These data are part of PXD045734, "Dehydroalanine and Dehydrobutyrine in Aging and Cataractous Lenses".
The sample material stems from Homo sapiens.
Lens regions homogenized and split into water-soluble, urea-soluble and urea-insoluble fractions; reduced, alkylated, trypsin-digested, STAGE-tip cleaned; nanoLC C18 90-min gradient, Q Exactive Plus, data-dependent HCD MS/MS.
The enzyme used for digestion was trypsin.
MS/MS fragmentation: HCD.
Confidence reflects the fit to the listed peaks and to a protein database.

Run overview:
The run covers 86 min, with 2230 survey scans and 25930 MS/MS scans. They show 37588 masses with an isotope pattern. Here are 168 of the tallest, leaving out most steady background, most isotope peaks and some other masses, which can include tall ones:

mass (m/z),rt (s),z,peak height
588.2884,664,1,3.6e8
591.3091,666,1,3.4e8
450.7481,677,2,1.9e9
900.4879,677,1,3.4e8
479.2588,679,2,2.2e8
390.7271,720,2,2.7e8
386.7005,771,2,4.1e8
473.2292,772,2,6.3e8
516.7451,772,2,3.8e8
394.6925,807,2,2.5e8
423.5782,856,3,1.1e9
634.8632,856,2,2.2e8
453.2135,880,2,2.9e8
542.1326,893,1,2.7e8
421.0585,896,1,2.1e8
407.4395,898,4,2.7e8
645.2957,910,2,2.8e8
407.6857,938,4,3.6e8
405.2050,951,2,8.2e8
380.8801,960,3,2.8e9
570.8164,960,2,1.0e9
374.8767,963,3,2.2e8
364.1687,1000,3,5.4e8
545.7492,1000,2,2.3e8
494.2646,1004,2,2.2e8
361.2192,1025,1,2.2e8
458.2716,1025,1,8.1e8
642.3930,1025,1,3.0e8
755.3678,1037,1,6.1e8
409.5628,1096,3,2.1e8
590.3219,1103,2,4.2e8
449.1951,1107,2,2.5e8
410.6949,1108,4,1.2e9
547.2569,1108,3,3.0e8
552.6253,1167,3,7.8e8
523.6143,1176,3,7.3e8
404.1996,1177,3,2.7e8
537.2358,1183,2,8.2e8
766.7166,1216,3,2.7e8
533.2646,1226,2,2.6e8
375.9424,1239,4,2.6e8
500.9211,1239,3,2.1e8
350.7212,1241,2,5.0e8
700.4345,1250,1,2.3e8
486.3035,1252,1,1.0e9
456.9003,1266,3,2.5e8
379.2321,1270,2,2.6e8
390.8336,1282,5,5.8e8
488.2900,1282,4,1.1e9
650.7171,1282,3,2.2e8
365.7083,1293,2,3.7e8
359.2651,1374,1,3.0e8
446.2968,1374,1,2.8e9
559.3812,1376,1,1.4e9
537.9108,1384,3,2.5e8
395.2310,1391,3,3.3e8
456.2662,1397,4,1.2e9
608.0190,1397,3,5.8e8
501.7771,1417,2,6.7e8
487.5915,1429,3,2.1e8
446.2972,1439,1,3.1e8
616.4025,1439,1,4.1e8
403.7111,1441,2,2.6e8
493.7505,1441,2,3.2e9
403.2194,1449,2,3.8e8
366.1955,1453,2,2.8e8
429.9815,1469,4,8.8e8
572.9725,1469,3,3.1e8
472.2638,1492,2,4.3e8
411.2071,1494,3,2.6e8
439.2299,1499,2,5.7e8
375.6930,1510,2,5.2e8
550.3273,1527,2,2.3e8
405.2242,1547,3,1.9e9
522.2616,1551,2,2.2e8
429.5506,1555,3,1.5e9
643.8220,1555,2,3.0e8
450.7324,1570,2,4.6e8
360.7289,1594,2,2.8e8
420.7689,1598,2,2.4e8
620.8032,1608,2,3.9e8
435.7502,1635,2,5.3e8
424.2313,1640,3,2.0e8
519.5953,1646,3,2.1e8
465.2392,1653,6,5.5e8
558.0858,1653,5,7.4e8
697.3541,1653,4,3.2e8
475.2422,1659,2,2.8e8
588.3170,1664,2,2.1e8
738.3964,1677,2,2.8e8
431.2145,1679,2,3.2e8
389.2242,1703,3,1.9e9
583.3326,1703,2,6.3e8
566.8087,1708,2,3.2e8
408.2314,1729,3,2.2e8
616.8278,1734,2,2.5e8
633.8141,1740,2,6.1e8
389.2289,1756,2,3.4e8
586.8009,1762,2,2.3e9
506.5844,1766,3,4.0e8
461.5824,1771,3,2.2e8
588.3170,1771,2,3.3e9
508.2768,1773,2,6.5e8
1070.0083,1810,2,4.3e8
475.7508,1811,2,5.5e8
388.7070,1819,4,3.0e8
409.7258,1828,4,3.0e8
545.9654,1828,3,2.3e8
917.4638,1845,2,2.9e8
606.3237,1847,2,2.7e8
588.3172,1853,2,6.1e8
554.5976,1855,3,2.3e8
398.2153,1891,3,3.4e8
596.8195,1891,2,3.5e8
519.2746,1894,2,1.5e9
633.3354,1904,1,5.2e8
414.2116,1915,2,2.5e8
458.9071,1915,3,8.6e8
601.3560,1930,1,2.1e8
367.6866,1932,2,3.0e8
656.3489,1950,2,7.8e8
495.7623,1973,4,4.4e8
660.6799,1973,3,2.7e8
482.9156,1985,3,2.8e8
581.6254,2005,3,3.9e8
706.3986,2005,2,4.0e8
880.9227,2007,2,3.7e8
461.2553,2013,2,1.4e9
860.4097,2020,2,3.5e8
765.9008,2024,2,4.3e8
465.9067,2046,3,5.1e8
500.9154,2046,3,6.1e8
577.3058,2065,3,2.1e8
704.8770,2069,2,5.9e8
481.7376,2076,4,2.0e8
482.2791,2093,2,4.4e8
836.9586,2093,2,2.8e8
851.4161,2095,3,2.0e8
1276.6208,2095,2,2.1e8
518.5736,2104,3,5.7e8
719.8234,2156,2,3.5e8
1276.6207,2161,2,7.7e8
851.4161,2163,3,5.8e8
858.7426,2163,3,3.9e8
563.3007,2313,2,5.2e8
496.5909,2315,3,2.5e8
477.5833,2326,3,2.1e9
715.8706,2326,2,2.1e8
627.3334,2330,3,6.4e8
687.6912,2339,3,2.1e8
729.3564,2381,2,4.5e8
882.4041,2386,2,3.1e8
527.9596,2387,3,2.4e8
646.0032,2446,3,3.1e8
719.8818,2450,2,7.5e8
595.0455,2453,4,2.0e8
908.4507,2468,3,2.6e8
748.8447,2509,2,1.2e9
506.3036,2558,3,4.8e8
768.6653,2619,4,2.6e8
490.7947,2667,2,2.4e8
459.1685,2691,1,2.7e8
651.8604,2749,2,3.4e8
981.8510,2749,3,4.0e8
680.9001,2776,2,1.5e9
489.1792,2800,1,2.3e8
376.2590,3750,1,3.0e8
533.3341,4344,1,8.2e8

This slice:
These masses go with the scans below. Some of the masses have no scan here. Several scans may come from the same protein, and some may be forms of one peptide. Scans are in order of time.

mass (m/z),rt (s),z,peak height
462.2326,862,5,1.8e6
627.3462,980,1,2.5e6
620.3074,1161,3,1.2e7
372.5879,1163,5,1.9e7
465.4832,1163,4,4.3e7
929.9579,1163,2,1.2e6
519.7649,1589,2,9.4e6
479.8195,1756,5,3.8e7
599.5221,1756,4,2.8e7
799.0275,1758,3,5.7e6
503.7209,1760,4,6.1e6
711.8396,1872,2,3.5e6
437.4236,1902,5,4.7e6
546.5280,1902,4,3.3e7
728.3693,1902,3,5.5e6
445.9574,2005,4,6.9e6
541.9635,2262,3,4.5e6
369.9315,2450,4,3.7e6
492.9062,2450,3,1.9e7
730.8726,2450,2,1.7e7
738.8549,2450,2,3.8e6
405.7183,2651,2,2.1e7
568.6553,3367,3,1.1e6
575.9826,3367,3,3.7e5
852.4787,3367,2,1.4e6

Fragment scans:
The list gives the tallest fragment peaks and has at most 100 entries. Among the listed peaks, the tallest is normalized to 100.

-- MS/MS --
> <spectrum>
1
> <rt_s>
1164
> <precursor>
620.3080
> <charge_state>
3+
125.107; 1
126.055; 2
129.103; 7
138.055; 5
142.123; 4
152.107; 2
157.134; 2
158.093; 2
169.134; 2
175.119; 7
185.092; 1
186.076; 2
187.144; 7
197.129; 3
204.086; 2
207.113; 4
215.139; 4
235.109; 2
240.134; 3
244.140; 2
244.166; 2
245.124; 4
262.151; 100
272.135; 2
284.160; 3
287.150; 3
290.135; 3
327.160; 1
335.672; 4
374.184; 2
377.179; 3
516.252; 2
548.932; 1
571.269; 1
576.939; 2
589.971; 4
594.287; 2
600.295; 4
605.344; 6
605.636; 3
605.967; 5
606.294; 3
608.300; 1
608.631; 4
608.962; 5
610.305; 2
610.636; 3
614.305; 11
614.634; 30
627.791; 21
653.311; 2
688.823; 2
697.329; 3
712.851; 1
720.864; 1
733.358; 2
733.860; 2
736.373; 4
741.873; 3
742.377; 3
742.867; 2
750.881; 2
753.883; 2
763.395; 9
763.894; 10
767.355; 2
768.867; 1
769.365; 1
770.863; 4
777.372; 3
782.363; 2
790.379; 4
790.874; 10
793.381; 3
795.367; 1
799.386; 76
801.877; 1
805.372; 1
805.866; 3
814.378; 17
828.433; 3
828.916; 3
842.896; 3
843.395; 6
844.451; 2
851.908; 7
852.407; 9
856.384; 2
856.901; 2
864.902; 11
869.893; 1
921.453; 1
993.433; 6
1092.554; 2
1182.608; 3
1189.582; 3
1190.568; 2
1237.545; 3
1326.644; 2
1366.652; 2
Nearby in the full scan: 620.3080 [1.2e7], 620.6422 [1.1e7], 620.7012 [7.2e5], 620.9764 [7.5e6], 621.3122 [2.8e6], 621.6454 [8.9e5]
Suggested sequence: LTSFRPAAC[Carbamidomethyl]ANHRDSR (highly likely, 90%)
Protein: Beta-crystallin A4 (CRYBA4, P53673)
Identified fragments: y1 = 175.119 | y2 = 262.151 | y3 = 377.179 | y5++ = 335.672 | y11++ = 627.791 | y14+++ = 548.932 | b2 = 215.139 | b5 = 605.344 | b11 = 1189.582 | b12 = 1326.644 | b13++ = 741.873 | b14++ = 799.386 | b15++ = 842.896 | y1-NH3 = 158.093 | y2-H2O = 244.140 | y2-NH3 = 245.124 | y4-NH3 = 516.252 | y5-NH3 = 653.311 | y5-NH3++ = 327.160 | y6-NH3 = 767.355 | y11-NH3 = 1237.545 | y12-NH3++ = 697.329 | y13-NH3++ = 770.863 | y14-NH3++ = 814.378 | y15-NH3++ = 864.902 | b2-H2O = 197.129 | b3-H2O = 284.160 | b13-NH3++ = 733.358 | b14-H2O++ = 790.379 | b14-NH3++ = 790.874 | a2 = 187.144 | parent-H2O+++ = 614.305 | parent-NH3+++ = 614.634 | int. SF-CO = 207.113 | int. SF = 235.109 | int. PAA = 240.134 | int. RD = 272.135 | b13-NH3++ isotope = 733.860 | b13++ isotope = 742.377

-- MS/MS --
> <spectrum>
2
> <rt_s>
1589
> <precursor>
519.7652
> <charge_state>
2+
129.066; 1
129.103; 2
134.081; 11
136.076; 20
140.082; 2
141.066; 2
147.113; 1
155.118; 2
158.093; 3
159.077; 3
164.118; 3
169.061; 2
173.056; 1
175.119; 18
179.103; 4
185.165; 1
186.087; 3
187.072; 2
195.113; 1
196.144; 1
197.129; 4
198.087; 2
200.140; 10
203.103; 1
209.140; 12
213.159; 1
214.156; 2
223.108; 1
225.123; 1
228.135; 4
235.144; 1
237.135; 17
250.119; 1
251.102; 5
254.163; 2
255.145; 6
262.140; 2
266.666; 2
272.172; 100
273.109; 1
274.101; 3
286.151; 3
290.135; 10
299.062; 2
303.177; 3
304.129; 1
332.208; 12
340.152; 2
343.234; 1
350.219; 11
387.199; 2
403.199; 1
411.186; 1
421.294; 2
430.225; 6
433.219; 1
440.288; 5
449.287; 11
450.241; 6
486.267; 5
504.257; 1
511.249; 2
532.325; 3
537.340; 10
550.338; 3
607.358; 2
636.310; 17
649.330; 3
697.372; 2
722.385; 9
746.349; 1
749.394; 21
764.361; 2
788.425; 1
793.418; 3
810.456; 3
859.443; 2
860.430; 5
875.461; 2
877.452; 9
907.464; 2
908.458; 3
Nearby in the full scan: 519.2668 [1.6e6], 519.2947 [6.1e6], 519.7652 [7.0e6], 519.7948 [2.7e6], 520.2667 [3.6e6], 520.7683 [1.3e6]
Suggested sequence: YSGTLNLDR (less likely, 35%)
Protein: Fatty acid synthase (FASN, P49327), if the peptide is right
Identified fragments: y1 = 175.119 | y7 = 788.425 | y8 = 875.461 | b2 = 251.102 | b6 = 636.310 | b7 = 749.394 | y1-NH3 = 158.093 | a2 = 223.108 | parent-NH3++ = 511.249 | Y immonium = 136.076

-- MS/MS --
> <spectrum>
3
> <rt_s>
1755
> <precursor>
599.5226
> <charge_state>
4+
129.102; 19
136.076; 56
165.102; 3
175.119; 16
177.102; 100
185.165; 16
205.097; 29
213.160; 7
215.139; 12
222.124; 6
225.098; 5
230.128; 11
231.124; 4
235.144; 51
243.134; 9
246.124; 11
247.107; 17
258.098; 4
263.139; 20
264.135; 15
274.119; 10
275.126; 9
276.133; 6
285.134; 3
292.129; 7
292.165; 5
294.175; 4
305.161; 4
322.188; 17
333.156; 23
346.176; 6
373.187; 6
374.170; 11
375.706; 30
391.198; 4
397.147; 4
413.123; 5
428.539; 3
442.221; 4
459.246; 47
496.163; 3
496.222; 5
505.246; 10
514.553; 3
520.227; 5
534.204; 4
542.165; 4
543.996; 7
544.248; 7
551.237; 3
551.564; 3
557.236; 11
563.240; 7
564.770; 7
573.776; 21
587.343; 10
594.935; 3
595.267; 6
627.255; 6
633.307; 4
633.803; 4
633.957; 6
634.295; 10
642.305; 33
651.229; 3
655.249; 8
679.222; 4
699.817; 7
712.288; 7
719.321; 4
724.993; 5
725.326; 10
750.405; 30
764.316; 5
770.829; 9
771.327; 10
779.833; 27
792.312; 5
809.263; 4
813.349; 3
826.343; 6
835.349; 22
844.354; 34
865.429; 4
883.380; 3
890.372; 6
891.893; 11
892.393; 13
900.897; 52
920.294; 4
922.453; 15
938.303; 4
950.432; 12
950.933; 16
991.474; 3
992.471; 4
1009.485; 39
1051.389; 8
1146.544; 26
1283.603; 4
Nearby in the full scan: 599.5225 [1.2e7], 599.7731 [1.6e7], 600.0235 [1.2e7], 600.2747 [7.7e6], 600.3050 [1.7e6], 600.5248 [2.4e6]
Suggested sequence: GFQYVLEC[Carbamidomethyl]DHHSGDYKHFR (almost certain, 99%)
Protein: Beta-crystallin A4 (CRYBA4, P53673)
Identified fragments: y1 = 175.119 | y2 = 322.188 | y3 = 459.246 | y3++ = 230.128 | y4 = 587.343 | y4++ = 294.175 | y5 = 750.405 | y5++ = 375.706 | y6 = 865.429 | y7 = 922.453 | y8 = 1009.485 | y8++ = 505.246 | y9 = 1146.544 | y9++ = 573.776 | y10 = 1283.603 | y10++ = 642.305 | y10+++ = 428.539 | y11++ = 699.817 | y12++ = 779.833 | y12+++ = 520.227 | y13++ = 844.354 | y13+++ = 563.240 | y14++ = 900.897 | y15++ = 950.432 | y15+++ = 633.957 | b2 = 205.097 | b3 = 333.156 | b4 = 496.222 | y3-NH3 = 442.221 | y8-H2O = 991.474 | y9-H2O++ = 564.770 | y12-H2O++ = 770.829 | y12-NH3++ = 771.327 | y13-H2O++ = 835.349 | y14-H2O++ = 891.893 | a2 = 177.102 | a3 = 305.161 | parent-NH3++++ = 595.267 | int. VL-CO = 185.165 | int. VL = 213.160 | int. LE-CO = 215.139 | int. HS = 225.098 | int. YV-CO = 235.144 | int. LE = 243.134 | int. YV = 263.139 | int. QY-CO = 264.135 | int. HH = 275.126 | int. FQ = 276.133 | int. HF = 285.134 | int. QY = 292.129 | int. YK = 292.165 | int. QYV = 391.198 | int. HSGD = 397.147 | int. C[Carbamidomethyl]DH = 413.123 | int. EC[Carbamidomethyl]DH = 542.165 | int. DYKH = 544.248 | Y immonium = 136.076 | y15+++ isotope = 634.295 | y14-H2O++ isotope = 892.393 | y15++ isotope = 950.933

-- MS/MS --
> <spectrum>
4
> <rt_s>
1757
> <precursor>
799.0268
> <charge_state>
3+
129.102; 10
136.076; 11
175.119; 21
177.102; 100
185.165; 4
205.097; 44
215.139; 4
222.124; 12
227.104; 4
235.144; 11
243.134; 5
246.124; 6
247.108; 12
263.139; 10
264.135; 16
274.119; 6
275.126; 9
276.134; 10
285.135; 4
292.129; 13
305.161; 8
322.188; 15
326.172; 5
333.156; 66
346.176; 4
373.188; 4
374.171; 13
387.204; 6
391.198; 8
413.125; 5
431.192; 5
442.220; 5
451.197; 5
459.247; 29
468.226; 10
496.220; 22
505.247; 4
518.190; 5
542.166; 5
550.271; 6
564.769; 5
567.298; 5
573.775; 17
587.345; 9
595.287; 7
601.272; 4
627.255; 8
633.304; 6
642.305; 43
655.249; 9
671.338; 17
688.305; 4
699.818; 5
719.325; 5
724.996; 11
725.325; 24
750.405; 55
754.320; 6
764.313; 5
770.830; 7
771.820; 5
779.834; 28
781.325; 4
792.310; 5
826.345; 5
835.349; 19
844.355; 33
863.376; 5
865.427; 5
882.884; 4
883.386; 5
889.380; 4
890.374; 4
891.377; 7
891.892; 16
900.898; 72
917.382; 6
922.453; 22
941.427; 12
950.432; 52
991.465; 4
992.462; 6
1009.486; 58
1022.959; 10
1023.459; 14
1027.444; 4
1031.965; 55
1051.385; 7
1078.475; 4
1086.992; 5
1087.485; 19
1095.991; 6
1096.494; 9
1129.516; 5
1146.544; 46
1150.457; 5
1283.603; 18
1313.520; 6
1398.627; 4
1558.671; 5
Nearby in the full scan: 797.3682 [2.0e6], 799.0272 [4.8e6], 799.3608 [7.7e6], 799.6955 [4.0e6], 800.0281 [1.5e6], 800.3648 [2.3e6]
Same neutral mass as scan 3, in a different charge state and at about the same time. Recurring here: scan 3's y9++, y10, y10++, y11++, y12++, y13++, y14++ and y15++.
Suggested sequence: GFQYVLEC[Carbamidomethyl]DHHSGDYKHFR (almost certain, 99%)
Protein: Beta-crystallin A4 (CRYBA4, P53673)
Identified fragments: y1 = 175.119 | y2 = 322.188 | y3 = 459.247 | y4 = 587.345 | y5 = 750.405 | y6 = 865.427 | y7 = 922.453 | y8 = 1009.486 | y8++ = 505.247 | y9 = 1146.544 | y9++ = 573.775 | y10 = 1283.603 | y10++ = 642.305 | y11 = 1398.627 | y11++ = 699.818 | y12 = 1558.671 | y12++ = 779.834 | y13++ = 844.355 | y14++ = 900.898 | y15++ = 950.432 | y16++ = 1031.965 | y17++ = 1095.991 | b2 = 205.097 | b3 = 333.156 | b4 = 496.220 | b5 = 595.287 | y3-NH3 = 442.220 | y8-NH3 = 992.462 | y9-NH3 = 1129.516 | y9-H2O++ = 564.769 | y10-H2O++ = 633.304 | y12-H2O++ = 770.830 | y13-H2O++ = 835.349 | y14-H2O++ = 891.892 | y15-H2O++ = 941.427 | y16-H2O++ = 1022.959 | y16-NH3++ = 1023.459 | y17-H2O++ = 1086.992 | y17-NH3++ = 1087.485 | a2 = 177.102 | a3 = 305.161 | a4 = 468.226 | int. LE-CO = 215.139 | int. YV-CO = 235.144 | int. LE = 243.134 | int. YV = 263.139 | int. QY-CO = 264.135 | int. HH = 275.126 | int. FQ = 276.134 | int. HF = 285.135 | int. QY = 292.129 | int. QYV = 391.198 | int. C[Carbamidomethyl]DH = 413.125 | int. LEC[Carbamidomethyl]D = 518.190 | int. EC[Carbamidomethyl]DH = 542.166 | Y immonium = 136.076 | y17++ isotope = 1096.494

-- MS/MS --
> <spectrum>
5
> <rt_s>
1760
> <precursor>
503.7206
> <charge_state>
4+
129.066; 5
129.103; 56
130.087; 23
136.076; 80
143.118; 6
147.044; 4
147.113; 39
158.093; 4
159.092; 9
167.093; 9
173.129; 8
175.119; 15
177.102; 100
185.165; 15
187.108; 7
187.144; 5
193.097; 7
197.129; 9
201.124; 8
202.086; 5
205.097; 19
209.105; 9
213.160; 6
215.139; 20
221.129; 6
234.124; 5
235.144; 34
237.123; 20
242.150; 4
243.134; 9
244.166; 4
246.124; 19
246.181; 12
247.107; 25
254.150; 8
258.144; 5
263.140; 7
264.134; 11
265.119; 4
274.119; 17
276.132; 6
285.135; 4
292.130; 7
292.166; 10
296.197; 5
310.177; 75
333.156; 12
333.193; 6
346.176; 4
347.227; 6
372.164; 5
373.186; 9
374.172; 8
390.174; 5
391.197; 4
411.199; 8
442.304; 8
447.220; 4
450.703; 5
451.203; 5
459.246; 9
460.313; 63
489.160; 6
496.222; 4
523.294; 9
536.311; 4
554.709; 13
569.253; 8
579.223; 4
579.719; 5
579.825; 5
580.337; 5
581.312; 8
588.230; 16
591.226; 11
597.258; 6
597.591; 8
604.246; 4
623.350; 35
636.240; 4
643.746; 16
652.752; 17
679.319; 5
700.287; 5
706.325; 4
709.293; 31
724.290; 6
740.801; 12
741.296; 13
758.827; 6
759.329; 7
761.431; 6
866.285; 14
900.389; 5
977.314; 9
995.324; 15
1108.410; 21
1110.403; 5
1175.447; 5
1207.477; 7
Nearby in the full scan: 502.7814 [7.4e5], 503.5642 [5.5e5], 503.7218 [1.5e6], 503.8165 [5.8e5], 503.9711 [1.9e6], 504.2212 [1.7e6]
Compared with scan 4, this peptide measures about 383.21 Da lighter. The peaks in common include scan 4's b2, b3 and b4. Moved by the same mass, divided by the ion's charge: scan 4's y10 to 900.389 (y7 here), y10++ to 450.703 (y7++ here), y12 to 1175.447 (y9 here), y12++ to 588.230 (y9++ here), y13++ to 652.752 (y10++ here).
Suggested sequence: GFQYVLEC[Carbamidomethyl]DH[Carbamidomethyl]HSGDYK (more likely than not, 80%); GFQYVLEC[Carbamidomethyl]DHH[Carbamidomethyl]SGDYK (less likely, 10%)
Protein: Beta-crystallin A4 (CRYBA4, P53673)
Identified fragments (first sequence): y1 = 147.113 | y2 = 310.177 | y5 = 569.253 | y5++ = 285.135 | y6 = 706.325 | y7 = 900.389 | y7++ = 450.703 | y9 = 1175.447 | y9++ = 588.230 | y10++ = 652.752 | y11++ = 709.293 | y12++ = 758.827 | b2 = 205.097 | b3 = 333.156 | b4 = 496.222 | y1-H2O = 129.103 | y1-NH3 = 130.087 | y2-H2O = 292.166 | y9-H2O++ = 579.223 | y9-NH3++ = 579.719 | y10-H2O++ = 643.746 | y11-H2O++ = 700.287 | a2 = 177.102 | int. QYV = 391.197 | Y immonium = 136.076 | y7++ isotope = 451.203 | y12++ isotope = 759.329

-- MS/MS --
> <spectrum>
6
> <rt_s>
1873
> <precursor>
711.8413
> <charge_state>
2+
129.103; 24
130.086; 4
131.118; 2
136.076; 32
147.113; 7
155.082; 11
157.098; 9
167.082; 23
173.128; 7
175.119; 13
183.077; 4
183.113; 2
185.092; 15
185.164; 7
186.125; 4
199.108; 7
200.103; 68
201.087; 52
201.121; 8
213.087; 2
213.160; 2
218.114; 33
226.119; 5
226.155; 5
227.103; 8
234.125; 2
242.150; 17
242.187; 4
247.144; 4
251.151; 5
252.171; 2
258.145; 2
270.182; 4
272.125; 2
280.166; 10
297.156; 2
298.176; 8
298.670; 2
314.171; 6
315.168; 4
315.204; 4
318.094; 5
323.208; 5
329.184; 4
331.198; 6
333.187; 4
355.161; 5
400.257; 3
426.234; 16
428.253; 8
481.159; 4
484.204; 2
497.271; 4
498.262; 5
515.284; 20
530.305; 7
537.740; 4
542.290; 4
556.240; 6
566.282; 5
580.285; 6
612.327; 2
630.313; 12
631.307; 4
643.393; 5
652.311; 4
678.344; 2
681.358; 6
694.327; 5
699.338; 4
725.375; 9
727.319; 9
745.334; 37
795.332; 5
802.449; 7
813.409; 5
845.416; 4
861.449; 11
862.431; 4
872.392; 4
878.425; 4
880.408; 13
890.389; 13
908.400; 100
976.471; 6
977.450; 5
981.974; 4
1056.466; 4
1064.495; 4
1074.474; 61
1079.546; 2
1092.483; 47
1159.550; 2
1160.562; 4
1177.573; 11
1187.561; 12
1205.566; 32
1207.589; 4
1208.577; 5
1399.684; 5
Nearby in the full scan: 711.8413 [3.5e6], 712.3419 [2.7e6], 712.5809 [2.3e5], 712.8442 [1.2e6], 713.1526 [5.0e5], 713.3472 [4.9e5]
Suggested sequence: KGELSDDYPSLQA (almost certain, 99%)
Protein: Beta-crystallin A4 (CRYBA4, P53673)
Identified fragments: y2 = 218.114 | y3 = 331.198 | y6 = 678.344 | b2 = 186.125 | b3 = 315.168 | b4 = 428.253 | b5 = 515.284 | b6 = 630.313 | b7 = 745.334 | b8 = 908.400 | b10 = 1092.483 | b11 = 1205.566 | y2-H2O = 200.103 | y2-NH3 = 201.087 | y3-NH3 = 314.171 | b3-H2O = 297.156 | b5-H2O = 497.271 | b5-NH3 = 498.262 | b7-H2O = 727.319 | b8-H2O = 890.389 | b10-H2O = 1074.474 | b10-H2O++ = 537.740 | b11-H2O = 1187.561 | a4 = 400.257 | a8 = 880.408 | a10 = 1064.495 | a11 = 1177.573 | int. PS-CO = 157.098 | int. PS-H2O = 167.082 | int. LS-CO = 173.128 | int. LS-H2O = 183.113 | int. PS = 185.092 | int. LS = 201.121 | int. LQ = 242.150 | int. PSL-H2O = 280.166 | int. PSL = 298.176 | int. SDD = 318.094 | int. SLQ = 329.184 | int. PSLQ = 426.234 | int. SDDY = 481.159 | Y immonium = 136.076

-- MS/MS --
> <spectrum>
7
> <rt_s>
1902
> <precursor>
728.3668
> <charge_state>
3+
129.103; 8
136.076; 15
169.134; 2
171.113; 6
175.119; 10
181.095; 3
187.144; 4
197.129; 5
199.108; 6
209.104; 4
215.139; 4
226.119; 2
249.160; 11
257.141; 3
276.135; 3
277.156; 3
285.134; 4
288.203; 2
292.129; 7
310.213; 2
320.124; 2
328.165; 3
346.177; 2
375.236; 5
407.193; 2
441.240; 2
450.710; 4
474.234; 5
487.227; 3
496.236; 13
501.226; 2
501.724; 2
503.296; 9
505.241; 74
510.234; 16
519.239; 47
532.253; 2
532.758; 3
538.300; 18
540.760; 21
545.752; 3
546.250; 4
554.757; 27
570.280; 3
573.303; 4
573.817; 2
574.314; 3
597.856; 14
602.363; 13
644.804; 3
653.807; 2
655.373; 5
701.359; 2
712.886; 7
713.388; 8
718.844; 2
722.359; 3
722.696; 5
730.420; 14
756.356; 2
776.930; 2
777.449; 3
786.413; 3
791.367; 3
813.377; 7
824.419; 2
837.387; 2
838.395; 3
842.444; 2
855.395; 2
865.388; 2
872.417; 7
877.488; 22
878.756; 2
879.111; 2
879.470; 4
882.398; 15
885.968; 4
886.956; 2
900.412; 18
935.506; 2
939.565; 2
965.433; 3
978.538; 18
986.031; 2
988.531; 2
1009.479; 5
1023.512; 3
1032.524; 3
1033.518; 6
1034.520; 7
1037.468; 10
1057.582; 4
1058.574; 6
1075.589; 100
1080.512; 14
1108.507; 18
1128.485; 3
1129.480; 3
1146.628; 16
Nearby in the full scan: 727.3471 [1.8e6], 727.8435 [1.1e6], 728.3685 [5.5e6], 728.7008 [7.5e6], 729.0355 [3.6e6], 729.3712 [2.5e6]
Suggested sequence: HFREWGSHAPTFQVQSIR (almost certain, 99%)
Protein: Beta-crystallin A4 (CRYBA4, P53673)
Identified fragments: y1 = 175.119 | y2 = 288.203 | y3 = 375.236 | y4 = 503.296 | y5 = 602.363 | y6 = 730.420 | y7 = 877.488 | y8 = 978.538 | y9 = 1075.589 | y9++ = 538.300 | y10 = 1146.628 | y10++ = 573.817 | y17++ = 1023.512 | b2 = 285.134 | b3 = 441.240 | b4 = 570.280 | b5 = 756.356 | b6 = 813.377 | b6++ = 407.193 | b7 = 900.412 | b7++ = 450.710 | b8 = 1037.468 | b8++ = 519.239 | b9 = 1108.507 | b9++ = 554.757 | b11++ = 653.807 | b13++ = 791.367 | y6-NH3 = 713.388 | y9-H2O = 1057.582 | b7-H2O = 882.398 | b8-H2O++ = 510.234 | b9-H2O++ = 545.752 | b11-H2O++ = 644.804 | a2 = 257.141 | a7 = 872.417 | a8 = 1009.479 | a9 = 1080.512 | parent-H2O+++ = 722.359 | parent-NH3+++ = 722.696 | int. PT-CO = 171.113 | int. PT-H2O = 181.095 | int. PT = 199.108 | int. HA = 209.104 | int. FQ = 276.135 | int. PTF-H2O = 328.165 | int. PTF = 346.177 | int. PTFQ = 474.234 | int. PTFQV = 573.303 | int. PTFQVQ = 701.359 | b9-H2O++ isotope = 546.250 | y10++ isotope = 574.314

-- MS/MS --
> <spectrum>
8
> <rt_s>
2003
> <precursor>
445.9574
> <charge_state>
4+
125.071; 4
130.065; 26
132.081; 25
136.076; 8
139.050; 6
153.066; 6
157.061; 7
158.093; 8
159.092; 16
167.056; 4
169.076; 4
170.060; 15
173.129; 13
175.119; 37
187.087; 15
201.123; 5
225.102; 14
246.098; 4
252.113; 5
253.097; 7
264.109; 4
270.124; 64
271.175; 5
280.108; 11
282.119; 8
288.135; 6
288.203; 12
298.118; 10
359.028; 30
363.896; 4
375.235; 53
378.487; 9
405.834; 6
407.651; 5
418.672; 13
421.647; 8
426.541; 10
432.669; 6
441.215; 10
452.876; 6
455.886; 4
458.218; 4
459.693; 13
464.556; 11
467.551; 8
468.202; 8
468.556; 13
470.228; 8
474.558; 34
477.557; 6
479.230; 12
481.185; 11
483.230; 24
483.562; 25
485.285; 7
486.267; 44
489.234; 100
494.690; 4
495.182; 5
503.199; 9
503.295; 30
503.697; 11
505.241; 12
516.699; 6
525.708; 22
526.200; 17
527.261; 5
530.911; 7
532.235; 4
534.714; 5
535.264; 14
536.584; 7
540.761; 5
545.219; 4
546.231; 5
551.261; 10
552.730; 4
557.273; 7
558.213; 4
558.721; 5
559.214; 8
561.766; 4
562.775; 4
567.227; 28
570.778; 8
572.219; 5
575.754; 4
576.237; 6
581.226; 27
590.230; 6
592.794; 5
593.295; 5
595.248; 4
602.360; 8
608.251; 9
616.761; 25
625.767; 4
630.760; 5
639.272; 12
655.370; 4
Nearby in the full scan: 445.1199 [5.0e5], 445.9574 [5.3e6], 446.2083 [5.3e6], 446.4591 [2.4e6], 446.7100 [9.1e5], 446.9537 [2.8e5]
Suggested sequence: not identified

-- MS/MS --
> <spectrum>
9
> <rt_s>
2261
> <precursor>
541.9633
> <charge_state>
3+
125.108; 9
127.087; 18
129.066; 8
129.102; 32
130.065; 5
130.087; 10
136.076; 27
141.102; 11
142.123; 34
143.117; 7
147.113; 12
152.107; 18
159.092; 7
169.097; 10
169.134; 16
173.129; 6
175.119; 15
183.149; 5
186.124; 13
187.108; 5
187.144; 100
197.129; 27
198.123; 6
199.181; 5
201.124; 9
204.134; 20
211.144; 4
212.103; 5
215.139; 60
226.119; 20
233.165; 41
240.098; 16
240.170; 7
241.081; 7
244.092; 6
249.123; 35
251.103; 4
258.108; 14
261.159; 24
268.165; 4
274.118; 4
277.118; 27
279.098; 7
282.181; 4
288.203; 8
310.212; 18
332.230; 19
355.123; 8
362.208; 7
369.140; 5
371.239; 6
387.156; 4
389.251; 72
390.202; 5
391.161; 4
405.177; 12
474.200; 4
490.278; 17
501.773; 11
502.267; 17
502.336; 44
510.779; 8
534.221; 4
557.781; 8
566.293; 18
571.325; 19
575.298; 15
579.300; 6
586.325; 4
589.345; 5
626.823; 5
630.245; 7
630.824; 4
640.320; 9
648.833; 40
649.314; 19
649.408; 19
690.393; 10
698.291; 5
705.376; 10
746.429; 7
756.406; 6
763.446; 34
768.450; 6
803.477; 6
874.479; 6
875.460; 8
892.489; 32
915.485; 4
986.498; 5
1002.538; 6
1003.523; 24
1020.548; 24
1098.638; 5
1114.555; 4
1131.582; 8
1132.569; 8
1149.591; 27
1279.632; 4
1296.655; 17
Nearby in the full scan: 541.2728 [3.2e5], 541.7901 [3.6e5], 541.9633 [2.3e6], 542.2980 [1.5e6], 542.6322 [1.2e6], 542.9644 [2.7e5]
Suggested sequence: LTIFEQENFLGK[Carbamidomethyl]K (more likely than not, 65%); LTIFEQENFLGKK[Carbamidomethyl] (less likely, 10%)
Protein: Beta-crystallin A4 (CRYBA4, P53673), if the peptide is right
Identified fragments (first sequence): y1 = 147.113 | y2 = 332.230 | y3 = 389.251 | y4 = 502.336 | y5 = 649.408 | y6 = 763.446 | y7 = 892.489 | y8 = 1020.548 | y8++ = 510.779 | y9 = 1149.591 | y9++ = 575.298 | y10 = 1296.655 | y10++ = 648.833 | y11++ = 705.376 | b2 = 215.139 | y1-H2O = 129.102 | y1-NH3 = 130.087 | y3-H2O = 371.239 | y7-H2O = 874.479 | y7-NH3 = 875.460 | y8-H2O = 1002.538 | y8-NH3 = 1003.523 | y8-H2O++ = 501.773 | y8-NH3++ = 502.267 | y9-H2O = 1131.582 | y9-NH3 = 1132.569 | y9-H2O++ = 566.293 | y10-NH3 = 1279.632 | y10-NH3++ = 640.320 | b2-H2O = 197.129 | b3-H2O = 310.212 | b5-H2O = 586.325 | a2 = 187.144 | int. IF-CO = 233.165 | int. EQ-H2O = 240.098 | int. EN = 244.092 | int. FE-CO = 249.123 | int. EQ = 258.108 | int. IF = 261.159 | int. FE = 277.118 | int. TIF = 362.208 | int. IFE = 390.202 | int. ENF = 391.161 | int. FEQ = 405.177 | int. FEQE = 534.221

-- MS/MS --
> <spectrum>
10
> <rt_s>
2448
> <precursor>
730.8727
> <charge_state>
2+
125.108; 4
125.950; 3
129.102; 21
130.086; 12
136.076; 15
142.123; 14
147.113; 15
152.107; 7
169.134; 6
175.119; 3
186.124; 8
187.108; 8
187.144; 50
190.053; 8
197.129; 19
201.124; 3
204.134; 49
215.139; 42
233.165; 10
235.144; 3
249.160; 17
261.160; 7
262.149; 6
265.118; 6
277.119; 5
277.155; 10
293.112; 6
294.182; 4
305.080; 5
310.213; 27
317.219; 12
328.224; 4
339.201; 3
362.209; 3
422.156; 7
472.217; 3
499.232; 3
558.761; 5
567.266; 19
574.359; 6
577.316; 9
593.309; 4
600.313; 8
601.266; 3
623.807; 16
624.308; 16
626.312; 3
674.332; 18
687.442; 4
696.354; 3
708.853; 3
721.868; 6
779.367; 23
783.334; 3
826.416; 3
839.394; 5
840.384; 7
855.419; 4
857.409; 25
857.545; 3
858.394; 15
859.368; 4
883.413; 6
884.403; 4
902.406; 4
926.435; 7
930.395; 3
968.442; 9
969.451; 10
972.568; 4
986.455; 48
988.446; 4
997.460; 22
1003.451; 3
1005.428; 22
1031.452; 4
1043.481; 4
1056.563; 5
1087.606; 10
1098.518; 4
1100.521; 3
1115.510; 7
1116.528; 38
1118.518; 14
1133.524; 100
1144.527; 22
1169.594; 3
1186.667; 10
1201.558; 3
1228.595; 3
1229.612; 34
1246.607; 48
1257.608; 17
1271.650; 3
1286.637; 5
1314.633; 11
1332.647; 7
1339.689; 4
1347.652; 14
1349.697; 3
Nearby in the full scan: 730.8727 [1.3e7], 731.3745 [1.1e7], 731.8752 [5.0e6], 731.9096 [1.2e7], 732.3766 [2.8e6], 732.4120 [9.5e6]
Suggested sequence: LTIFEQENFLGK with a sodium ion in place of a proton (+21.982 Da); the site is not settled (highly likely, 90%)
Protein: Beta-crystallin A4 (CRYBA4, P53673)
Identified fragments: y1 = 147.113 | y2 = 204.134 | y3 = 317.219 | y7 = 857.409 | y8 = 986.455 | y9 = 1133.524 | y9++ = 567.266 | y10 = 1246.607 | y10++ = 623.807 | y11 = 1347.652 | y11++ = 674.332 | b2 = 215.139 | b3 = 328.224 | b7 = 883.413 | b8 = 997.460 | b9 = 1144.527 | b10 = 1257.608 | b11 = 1314.633 | y1-H2O = 129.102 | y1-NH3 = 130.086 | y2-H2O = 186.124 | y2-NH3 = 187.108 | y7-H2O = 839.394 | y7-NH3 = 840.384 | y8-H2O = 968.442 | y9-H2O = 1115.510 | y10-H2O = 1228.595 | b2-H2O = 197.129 | b3-H2O = 310.213 | a2 = 187.144 | a7 = 855.419 | a9 = 1116.528 | a10 = 1229.612 | a11 = 1286.637 | parent-H2O++ = 721.868 | int. IF-CO = 233.165 | int. IF = 261.160 | int. FE = 277.119 | int. TIF = 362.209 | y10++ isotope = 624.308 | y8-H2O isotope = 969.451

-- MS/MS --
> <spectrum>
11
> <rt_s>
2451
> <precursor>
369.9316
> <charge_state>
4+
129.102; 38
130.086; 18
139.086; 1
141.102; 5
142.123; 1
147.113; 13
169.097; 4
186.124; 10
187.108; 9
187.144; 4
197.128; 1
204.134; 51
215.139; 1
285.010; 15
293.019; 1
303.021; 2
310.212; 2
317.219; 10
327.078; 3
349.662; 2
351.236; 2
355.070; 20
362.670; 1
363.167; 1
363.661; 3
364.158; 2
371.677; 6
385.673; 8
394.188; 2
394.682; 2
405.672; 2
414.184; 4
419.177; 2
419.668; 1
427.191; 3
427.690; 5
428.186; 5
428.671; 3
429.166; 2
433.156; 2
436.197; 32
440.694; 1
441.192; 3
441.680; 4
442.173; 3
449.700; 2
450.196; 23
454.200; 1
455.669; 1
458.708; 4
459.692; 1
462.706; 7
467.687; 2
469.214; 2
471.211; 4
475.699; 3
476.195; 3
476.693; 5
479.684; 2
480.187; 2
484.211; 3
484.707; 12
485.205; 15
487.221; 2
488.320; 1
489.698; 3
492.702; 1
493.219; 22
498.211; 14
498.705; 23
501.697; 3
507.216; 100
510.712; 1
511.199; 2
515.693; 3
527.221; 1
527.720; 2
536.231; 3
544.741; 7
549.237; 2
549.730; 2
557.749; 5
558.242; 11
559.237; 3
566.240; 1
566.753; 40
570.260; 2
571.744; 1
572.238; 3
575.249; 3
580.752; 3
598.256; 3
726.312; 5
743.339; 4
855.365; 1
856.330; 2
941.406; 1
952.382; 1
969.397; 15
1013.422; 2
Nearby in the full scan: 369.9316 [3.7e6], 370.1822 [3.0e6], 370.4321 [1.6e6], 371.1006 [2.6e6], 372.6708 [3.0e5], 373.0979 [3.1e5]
Relative to scan 10, this peptide measures about 15.97 Da heavier. Recurring here: that scan's b2, y1, y2 and y3. Shifted by that mass, divided by the ion's charge: that scan's b8 to 1013.422, y9++ to 575.249.
Suggested sequence: LTIFEQENFLGK and a calcium ion in place of two protons (+37.947 Da), position not fixed by the fragments (highly likely, 90%)
Protein: Beta-crystallin A4 (CRYBA4, P53673)
Identified fragments: y1 = 147.113 | y2 = 204.134 | y3 = 317.219 | y9++ = 575.249 | b2 = 215.139 | b8 = 1013.422 | y1-H2O = 129.102 | y1-NH3 = 130.086 | y2-H2O = 186.124 | y2-NH3 = 187.108 | y9-H2O++ = 566.240 | b2-H2O = 197.128 | b3-H2O = 310.212 | a2 = 187.144

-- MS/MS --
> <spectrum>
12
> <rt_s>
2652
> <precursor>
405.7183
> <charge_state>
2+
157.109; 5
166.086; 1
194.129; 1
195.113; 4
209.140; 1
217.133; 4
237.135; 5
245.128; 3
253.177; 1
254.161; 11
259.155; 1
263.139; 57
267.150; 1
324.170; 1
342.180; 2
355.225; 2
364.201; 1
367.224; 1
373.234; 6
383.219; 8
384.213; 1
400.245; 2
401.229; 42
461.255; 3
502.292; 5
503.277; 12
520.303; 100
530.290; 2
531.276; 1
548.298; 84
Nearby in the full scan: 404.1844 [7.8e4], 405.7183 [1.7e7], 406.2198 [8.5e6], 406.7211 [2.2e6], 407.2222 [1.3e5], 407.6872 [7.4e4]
Suggested sequence: no confident match

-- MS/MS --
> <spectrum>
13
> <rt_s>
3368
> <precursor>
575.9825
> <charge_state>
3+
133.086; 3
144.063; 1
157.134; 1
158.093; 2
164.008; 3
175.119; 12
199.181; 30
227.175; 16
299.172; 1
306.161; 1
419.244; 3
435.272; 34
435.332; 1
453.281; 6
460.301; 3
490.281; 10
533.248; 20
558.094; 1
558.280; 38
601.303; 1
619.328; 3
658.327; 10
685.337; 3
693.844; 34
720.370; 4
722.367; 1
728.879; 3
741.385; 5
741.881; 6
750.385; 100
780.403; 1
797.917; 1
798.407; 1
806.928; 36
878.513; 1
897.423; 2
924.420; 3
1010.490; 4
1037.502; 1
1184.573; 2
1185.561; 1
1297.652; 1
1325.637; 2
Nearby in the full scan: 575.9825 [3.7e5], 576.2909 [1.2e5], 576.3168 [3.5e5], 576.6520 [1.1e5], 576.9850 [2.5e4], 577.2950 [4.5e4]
Suggested sequence: no peptide assigned

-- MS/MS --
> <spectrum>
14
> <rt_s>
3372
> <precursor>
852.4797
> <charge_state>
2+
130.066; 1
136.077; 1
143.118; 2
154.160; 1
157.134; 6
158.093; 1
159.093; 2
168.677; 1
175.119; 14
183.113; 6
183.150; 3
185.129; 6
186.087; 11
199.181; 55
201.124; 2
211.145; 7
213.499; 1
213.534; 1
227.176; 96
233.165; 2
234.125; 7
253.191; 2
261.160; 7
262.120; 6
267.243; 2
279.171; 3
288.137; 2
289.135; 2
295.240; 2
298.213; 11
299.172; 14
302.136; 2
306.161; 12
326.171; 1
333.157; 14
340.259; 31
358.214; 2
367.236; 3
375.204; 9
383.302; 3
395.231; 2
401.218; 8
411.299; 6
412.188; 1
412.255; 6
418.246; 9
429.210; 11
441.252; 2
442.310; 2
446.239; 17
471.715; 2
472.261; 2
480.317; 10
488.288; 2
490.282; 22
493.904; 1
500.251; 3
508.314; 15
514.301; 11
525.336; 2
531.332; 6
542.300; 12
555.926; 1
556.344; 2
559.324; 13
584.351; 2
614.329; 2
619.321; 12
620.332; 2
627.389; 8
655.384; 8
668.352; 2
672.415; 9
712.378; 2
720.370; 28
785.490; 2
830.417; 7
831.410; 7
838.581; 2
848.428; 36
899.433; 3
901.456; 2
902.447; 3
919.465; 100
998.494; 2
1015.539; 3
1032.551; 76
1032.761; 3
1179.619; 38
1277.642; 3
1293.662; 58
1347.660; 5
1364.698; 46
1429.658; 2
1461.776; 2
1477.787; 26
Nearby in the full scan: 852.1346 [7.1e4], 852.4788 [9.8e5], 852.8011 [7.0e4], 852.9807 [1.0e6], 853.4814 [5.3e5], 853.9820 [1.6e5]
Suggested sequence: ILLANFLAQTEALMR (almost certain, 99%)
Protein: Glucose-6-phosphate isomerase (GPI, P06744)
Identified fragments: y1 = 175.119 | y2 = 306.161 | y4 = 490.282 | y5 = 619.321 | y6 = 720.370 | y7 = 848.428 | y8 = 919.465 | y9 = 1032.551 | y10 = 1179.619 | y11 = 1293.662 | y12 = 1364.698 | y13 = 1477.787 | b2 = 227.176 | b3 = 340.259 | b4 = 411.299 | b5 = 525.336 | b6 = 672.415 | b7 = 785.490 | y1-NH3 = 158.093 | y2-NH3 = 289.135 | y7-H2O = 830.417 | y7-NH3 = 831.410 | y8-H2O = 901.456 | y8-NH3 = 902.447 | y12-NH3 = 1347.660 | b5-NH3 = 508.314 | b6-NH3 = 655.384 | a2 = 199.181 | a4 = 383.302 | int. LA-CO = 157.134 | int. LA = 185.129 | int. AN = 186.087 | int. FL-CO = 233.165 | int. NF-CO = 234.125 | int. FL = 261.160 | int. NF = 262.120 | int. LLA = 298.213 | int. LAN = 299.172 | int. TEA = 302.136 | int. ANF = 333.157 | int. NFL = 375.204 | int. LLAN = 412.255 | int. LANF = 446.239

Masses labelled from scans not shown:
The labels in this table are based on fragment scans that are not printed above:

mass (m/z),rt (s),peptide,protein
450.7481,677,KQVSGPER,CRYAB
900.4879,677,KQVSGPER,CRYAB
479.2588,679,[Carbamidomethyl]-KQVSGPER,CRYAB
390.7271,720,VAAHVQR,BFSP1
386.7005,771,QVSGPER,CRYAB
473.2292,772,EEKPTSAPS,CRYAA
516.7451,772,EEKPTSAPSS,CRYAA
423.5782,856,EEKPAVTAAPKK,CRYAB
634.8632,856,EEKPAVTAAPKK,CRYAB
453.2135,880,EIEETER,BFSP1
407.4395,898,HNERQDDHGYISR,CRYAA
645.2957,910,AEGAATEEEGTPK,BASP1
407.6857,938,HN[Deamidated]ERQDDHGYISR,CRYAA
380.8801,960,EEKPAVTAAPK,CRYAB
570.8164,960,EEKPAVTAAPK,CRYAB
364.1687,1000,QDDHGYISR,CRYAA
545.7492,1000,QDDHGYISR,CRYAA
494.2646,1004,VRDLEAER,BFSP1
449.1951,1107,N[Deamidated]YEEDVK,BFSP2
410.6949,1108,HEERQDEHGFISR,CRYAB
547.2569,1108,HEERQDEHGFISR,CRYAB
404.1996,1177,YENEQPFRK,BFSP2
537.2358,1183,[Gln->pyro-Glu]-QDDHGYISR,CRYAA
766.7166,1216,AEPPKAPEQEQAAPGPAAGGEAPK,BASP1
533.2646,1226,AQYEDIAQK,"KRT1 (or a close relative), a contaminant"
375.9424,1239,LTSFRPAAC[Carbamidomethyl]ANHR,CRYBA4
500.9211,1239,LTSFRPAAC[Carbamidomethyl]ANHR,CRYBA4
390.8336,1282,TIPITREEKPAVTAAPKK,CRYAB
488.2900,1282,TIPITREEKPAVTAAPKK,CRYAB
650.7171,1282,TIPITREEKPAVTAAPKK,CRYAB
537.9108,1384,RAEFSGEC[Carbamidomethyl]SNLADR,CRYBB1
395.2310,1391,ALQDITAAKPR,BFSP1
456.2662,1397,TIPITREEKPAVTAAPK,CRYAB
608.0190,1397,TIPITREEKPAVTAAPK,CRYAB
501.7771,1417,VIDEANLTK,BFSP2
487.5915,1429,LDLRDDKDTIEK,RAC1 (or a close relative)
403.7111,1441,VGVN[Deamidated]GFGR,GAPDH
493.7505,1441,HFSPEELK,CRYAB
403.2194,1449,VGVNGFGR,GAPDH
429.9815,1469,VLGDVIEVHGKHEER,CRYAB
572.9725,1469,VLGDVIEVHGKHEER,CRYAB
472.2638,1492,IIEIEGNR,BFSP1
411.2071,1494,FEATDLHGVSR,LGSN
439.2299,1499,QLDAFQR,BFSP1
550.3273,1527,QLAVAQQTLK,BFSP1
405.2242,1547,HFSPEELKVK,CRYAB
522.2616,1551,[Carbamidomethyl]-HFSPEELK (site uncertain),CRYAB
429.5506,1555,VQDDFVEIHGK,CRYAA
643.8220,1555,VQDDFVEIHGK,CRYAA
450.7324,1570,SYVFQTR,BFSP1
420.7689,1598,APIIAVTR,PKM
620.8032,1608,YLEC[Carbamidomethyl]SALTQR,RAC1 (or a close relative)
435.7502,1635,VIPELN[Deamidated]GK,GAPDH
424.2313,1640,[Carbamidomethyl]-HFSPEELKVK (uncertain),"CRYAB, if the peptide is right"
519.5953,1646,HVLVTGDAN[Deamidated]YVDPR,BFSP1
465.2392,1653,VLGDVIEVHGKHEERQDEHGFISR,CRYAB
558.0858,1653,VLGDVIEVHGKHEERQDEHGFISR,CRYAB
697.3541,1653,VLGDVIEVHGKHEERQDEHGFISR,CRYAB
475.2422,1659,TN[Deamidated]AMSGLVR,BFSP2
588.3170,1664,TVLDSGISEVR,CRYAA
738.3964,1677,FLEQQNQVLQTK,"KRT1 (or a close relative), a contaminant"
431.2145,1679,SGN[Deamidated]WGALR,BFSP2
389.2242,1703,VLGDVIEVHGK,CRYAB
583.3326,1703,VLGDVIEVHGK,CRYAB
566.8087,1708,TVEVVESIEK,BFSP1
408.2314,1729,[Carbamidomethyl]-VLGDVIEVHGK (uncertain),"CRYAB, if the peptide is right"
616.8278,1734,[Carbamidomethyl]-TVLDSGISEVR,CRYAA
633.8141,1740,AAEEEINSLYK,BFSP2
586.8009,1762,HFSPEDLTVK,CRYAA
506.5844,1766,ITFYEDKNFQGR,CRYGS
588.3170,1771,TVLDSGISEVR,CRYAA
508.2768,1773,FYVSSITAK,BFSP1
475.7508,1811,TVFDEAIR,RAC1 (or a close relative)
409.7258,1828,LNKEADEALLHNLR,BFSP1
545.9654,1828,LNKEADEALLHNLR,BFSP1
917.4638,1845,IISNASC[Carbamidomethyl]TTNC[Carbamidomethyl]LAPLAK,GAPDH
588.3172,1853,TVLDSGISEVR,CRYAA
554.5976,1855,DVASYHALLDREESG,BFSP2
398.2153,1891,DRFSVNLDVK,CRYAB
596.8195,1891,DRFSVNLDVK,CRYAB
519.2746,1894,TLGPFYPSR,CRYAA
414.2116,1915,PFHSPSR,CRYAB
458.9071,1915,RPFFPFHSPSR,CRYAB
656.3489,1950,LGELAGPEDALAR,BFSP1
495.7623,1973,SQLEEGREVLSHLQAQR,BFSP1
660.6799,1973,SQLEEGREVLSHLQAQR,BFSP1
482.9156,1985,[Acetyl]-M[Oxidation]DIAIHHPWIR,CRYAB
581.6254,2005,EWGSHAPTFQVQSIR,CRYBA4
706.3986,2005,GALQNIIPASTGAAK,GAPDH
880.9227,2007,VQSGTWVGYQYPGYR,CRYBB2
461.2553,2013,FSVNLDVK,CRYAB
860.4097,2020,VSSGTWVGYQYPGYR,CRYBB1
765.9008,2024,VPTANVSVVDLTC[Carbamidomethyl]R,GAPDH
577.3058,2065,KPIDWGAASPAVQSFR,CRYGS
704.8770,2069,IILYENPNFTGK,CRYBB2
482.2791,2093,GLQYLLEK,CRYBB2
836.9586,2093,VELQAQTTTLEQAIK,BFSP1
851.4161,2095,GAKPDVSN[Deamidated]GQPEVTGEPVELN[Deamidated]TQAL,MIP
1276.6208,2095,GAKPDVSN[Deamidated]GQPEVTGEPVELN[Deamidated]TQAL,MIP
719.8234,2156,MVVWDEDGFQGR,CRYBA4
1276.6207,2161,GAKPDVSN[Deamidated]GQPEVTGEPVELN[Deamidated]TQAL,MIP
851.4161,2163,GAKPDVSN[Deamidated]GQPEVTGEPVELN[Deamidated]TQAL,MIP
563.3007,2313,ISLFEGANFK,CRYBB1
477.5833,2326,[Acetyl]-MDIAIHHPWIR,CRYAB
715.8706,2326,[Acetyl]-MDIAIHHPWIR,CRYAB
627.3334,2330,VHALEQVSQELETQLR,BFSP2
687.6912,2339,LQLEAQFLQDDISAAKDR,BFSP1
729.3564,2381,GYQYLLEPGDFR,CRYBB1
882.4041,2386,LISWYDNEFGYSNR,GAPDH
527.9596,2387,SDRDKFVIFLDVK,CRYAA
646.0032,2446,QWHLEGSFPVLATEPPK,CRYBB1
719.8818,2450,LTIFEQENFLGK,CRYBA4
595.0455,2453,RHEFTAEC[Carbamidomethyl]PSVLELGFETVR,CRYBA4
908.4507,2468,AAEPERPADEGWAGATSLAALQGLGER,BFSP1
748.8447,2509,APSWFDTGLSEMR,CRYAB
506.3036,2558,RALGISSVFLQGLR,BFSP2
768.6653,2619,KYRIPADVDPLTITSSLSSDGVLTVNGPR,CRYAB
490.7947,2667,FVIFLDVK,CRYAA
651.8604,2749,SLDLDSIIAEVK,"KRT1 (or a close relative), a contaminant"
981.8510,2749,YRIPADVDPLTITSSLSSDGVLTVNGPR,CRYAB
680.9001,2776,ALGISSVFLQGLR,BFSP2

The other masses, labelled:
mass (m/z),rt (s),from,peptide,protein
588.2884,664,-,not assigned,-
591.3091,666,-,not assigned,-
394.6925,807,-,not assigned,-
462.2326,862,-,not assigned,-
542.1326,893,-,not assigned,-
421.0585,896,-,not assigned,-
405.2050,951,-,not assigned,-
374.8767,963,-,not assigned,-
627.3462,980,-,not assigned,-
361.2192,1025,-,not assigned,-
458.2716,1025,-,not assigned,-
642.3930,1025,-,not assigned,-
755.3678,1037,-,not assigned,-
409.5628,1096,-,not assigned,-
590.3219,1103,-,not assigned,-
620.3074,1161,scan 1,LTSFRPAAC[Carbamidomethyl]ANHRDSR,CRYBA4
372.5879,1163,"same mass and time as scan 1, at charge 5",LTSFRPAAC[Carbamidomethyl]ANHRDSR,CRYBA4
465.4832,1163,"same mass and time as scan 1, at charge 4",LTSFRPAAC[Carbamidomethyl]ANHRDSR,CRYBA4
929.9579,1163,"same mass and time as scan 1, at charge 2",LTSFRPAAC[Carbamidomethyl]ANHRDSR,CRYBA4
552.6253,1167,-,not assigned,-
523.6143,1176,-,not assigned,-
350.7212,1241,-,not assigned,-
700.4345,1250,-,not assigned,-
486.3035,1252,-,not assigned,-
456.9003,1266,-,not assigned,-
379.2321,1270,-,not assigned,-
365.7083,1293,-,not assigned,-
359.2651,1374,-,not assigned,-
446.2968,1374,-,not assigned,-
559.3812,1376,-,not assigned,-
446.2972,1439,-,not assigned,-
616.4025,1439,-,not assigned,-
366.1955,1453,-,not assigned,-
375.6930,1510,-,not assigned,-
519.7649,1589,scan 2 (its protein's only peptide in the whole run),YSGTLNLDR (only a guess),"FASN, if the peptide is right (rests on one peptide)"
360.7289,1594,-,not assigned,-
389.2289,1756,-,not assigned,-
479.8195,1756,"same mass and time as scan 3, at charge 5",GFQYVLEC[Carbamidomethyl]DHHSGDYKHFR,CRYBA4
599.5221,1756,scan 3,GFQYVLEC[Carbamidomethyl]DHHSGDYKHFR,CRYBA4
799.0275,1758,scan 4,GFQYVLEC[Carbamidomethyl]DHHSGDYKHFR,CRYBA4
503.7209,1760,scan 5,GFQYVLEC[Carbamidomethyl]DH[Carbamidomethyl]HSGDYK (site uncertain),CRYBA4
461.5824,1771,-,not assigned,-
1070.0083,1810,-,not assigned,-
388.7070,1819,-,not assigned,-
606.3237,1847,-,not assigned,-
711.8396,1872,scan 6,KGELSDDYPSLQA,CRYBA4
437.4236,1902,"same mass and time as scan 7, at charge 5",HFREWGSHAPTFQVQSIR,CRYBA4
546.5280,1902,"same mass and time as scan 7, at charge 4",HFREWGSHAPTFQVQSIR,CRYBA4
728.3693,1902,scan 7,HFREWGSHAPTFQVQSIR,CRYBA4
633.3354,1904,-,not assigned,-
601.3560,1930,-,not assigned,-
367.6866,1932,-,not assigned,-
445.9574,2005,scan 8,not assigned,-
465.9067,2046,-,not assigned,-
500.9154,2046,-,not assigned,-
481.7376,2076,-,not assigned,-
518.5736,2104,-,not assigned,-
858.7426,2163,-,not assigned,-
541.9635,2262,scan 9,LTIFEQENFLGK[Carbamidomethyl]K (uncertain),"CRYBA4, if the peptide is right"
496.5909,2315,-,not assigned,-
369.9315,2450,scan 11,"LTIFEQENFLGK plus a calcium ion in place of two protons (+37.947 Da), site not determined",CRYBA4
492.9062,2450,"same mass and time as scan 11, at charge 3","LTIFEQENFLGK, carrying a calcium ion in place of two protons (+37.947 Da) at an undetermined site",CRYBA4
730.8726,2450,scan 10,"LTIFEQENFLGK and a sodium ion in place of a proton (+21.982 Da), position not fixed by the fragments",CRYBA4
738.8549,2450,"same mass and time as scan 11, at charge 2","LTIFEQENFLGK plus a calcium ion in place of two protons (+37.947 Da), site not determined",CRYBA4
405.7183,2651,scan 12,not assigned,-
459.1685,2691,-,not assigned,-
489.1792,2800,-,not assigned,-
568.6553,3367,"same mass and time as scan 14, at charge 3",ILLANFLAQTEALMR,GPI
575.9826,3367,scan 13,not assigned,-
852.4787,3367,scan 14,ILLANFLAQTEALMR,GPI
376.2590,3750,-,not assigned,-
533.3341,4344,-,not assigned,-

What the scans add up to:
- Scans 1, 3, 4, 5, 6, 7, 10 and 11: 6 peptides of Beta-crystallin A4 (CRYBA4, P53673). These scans cover residues 91-131 and 159-192 of its 196 residues. Scan 9 may belong here too.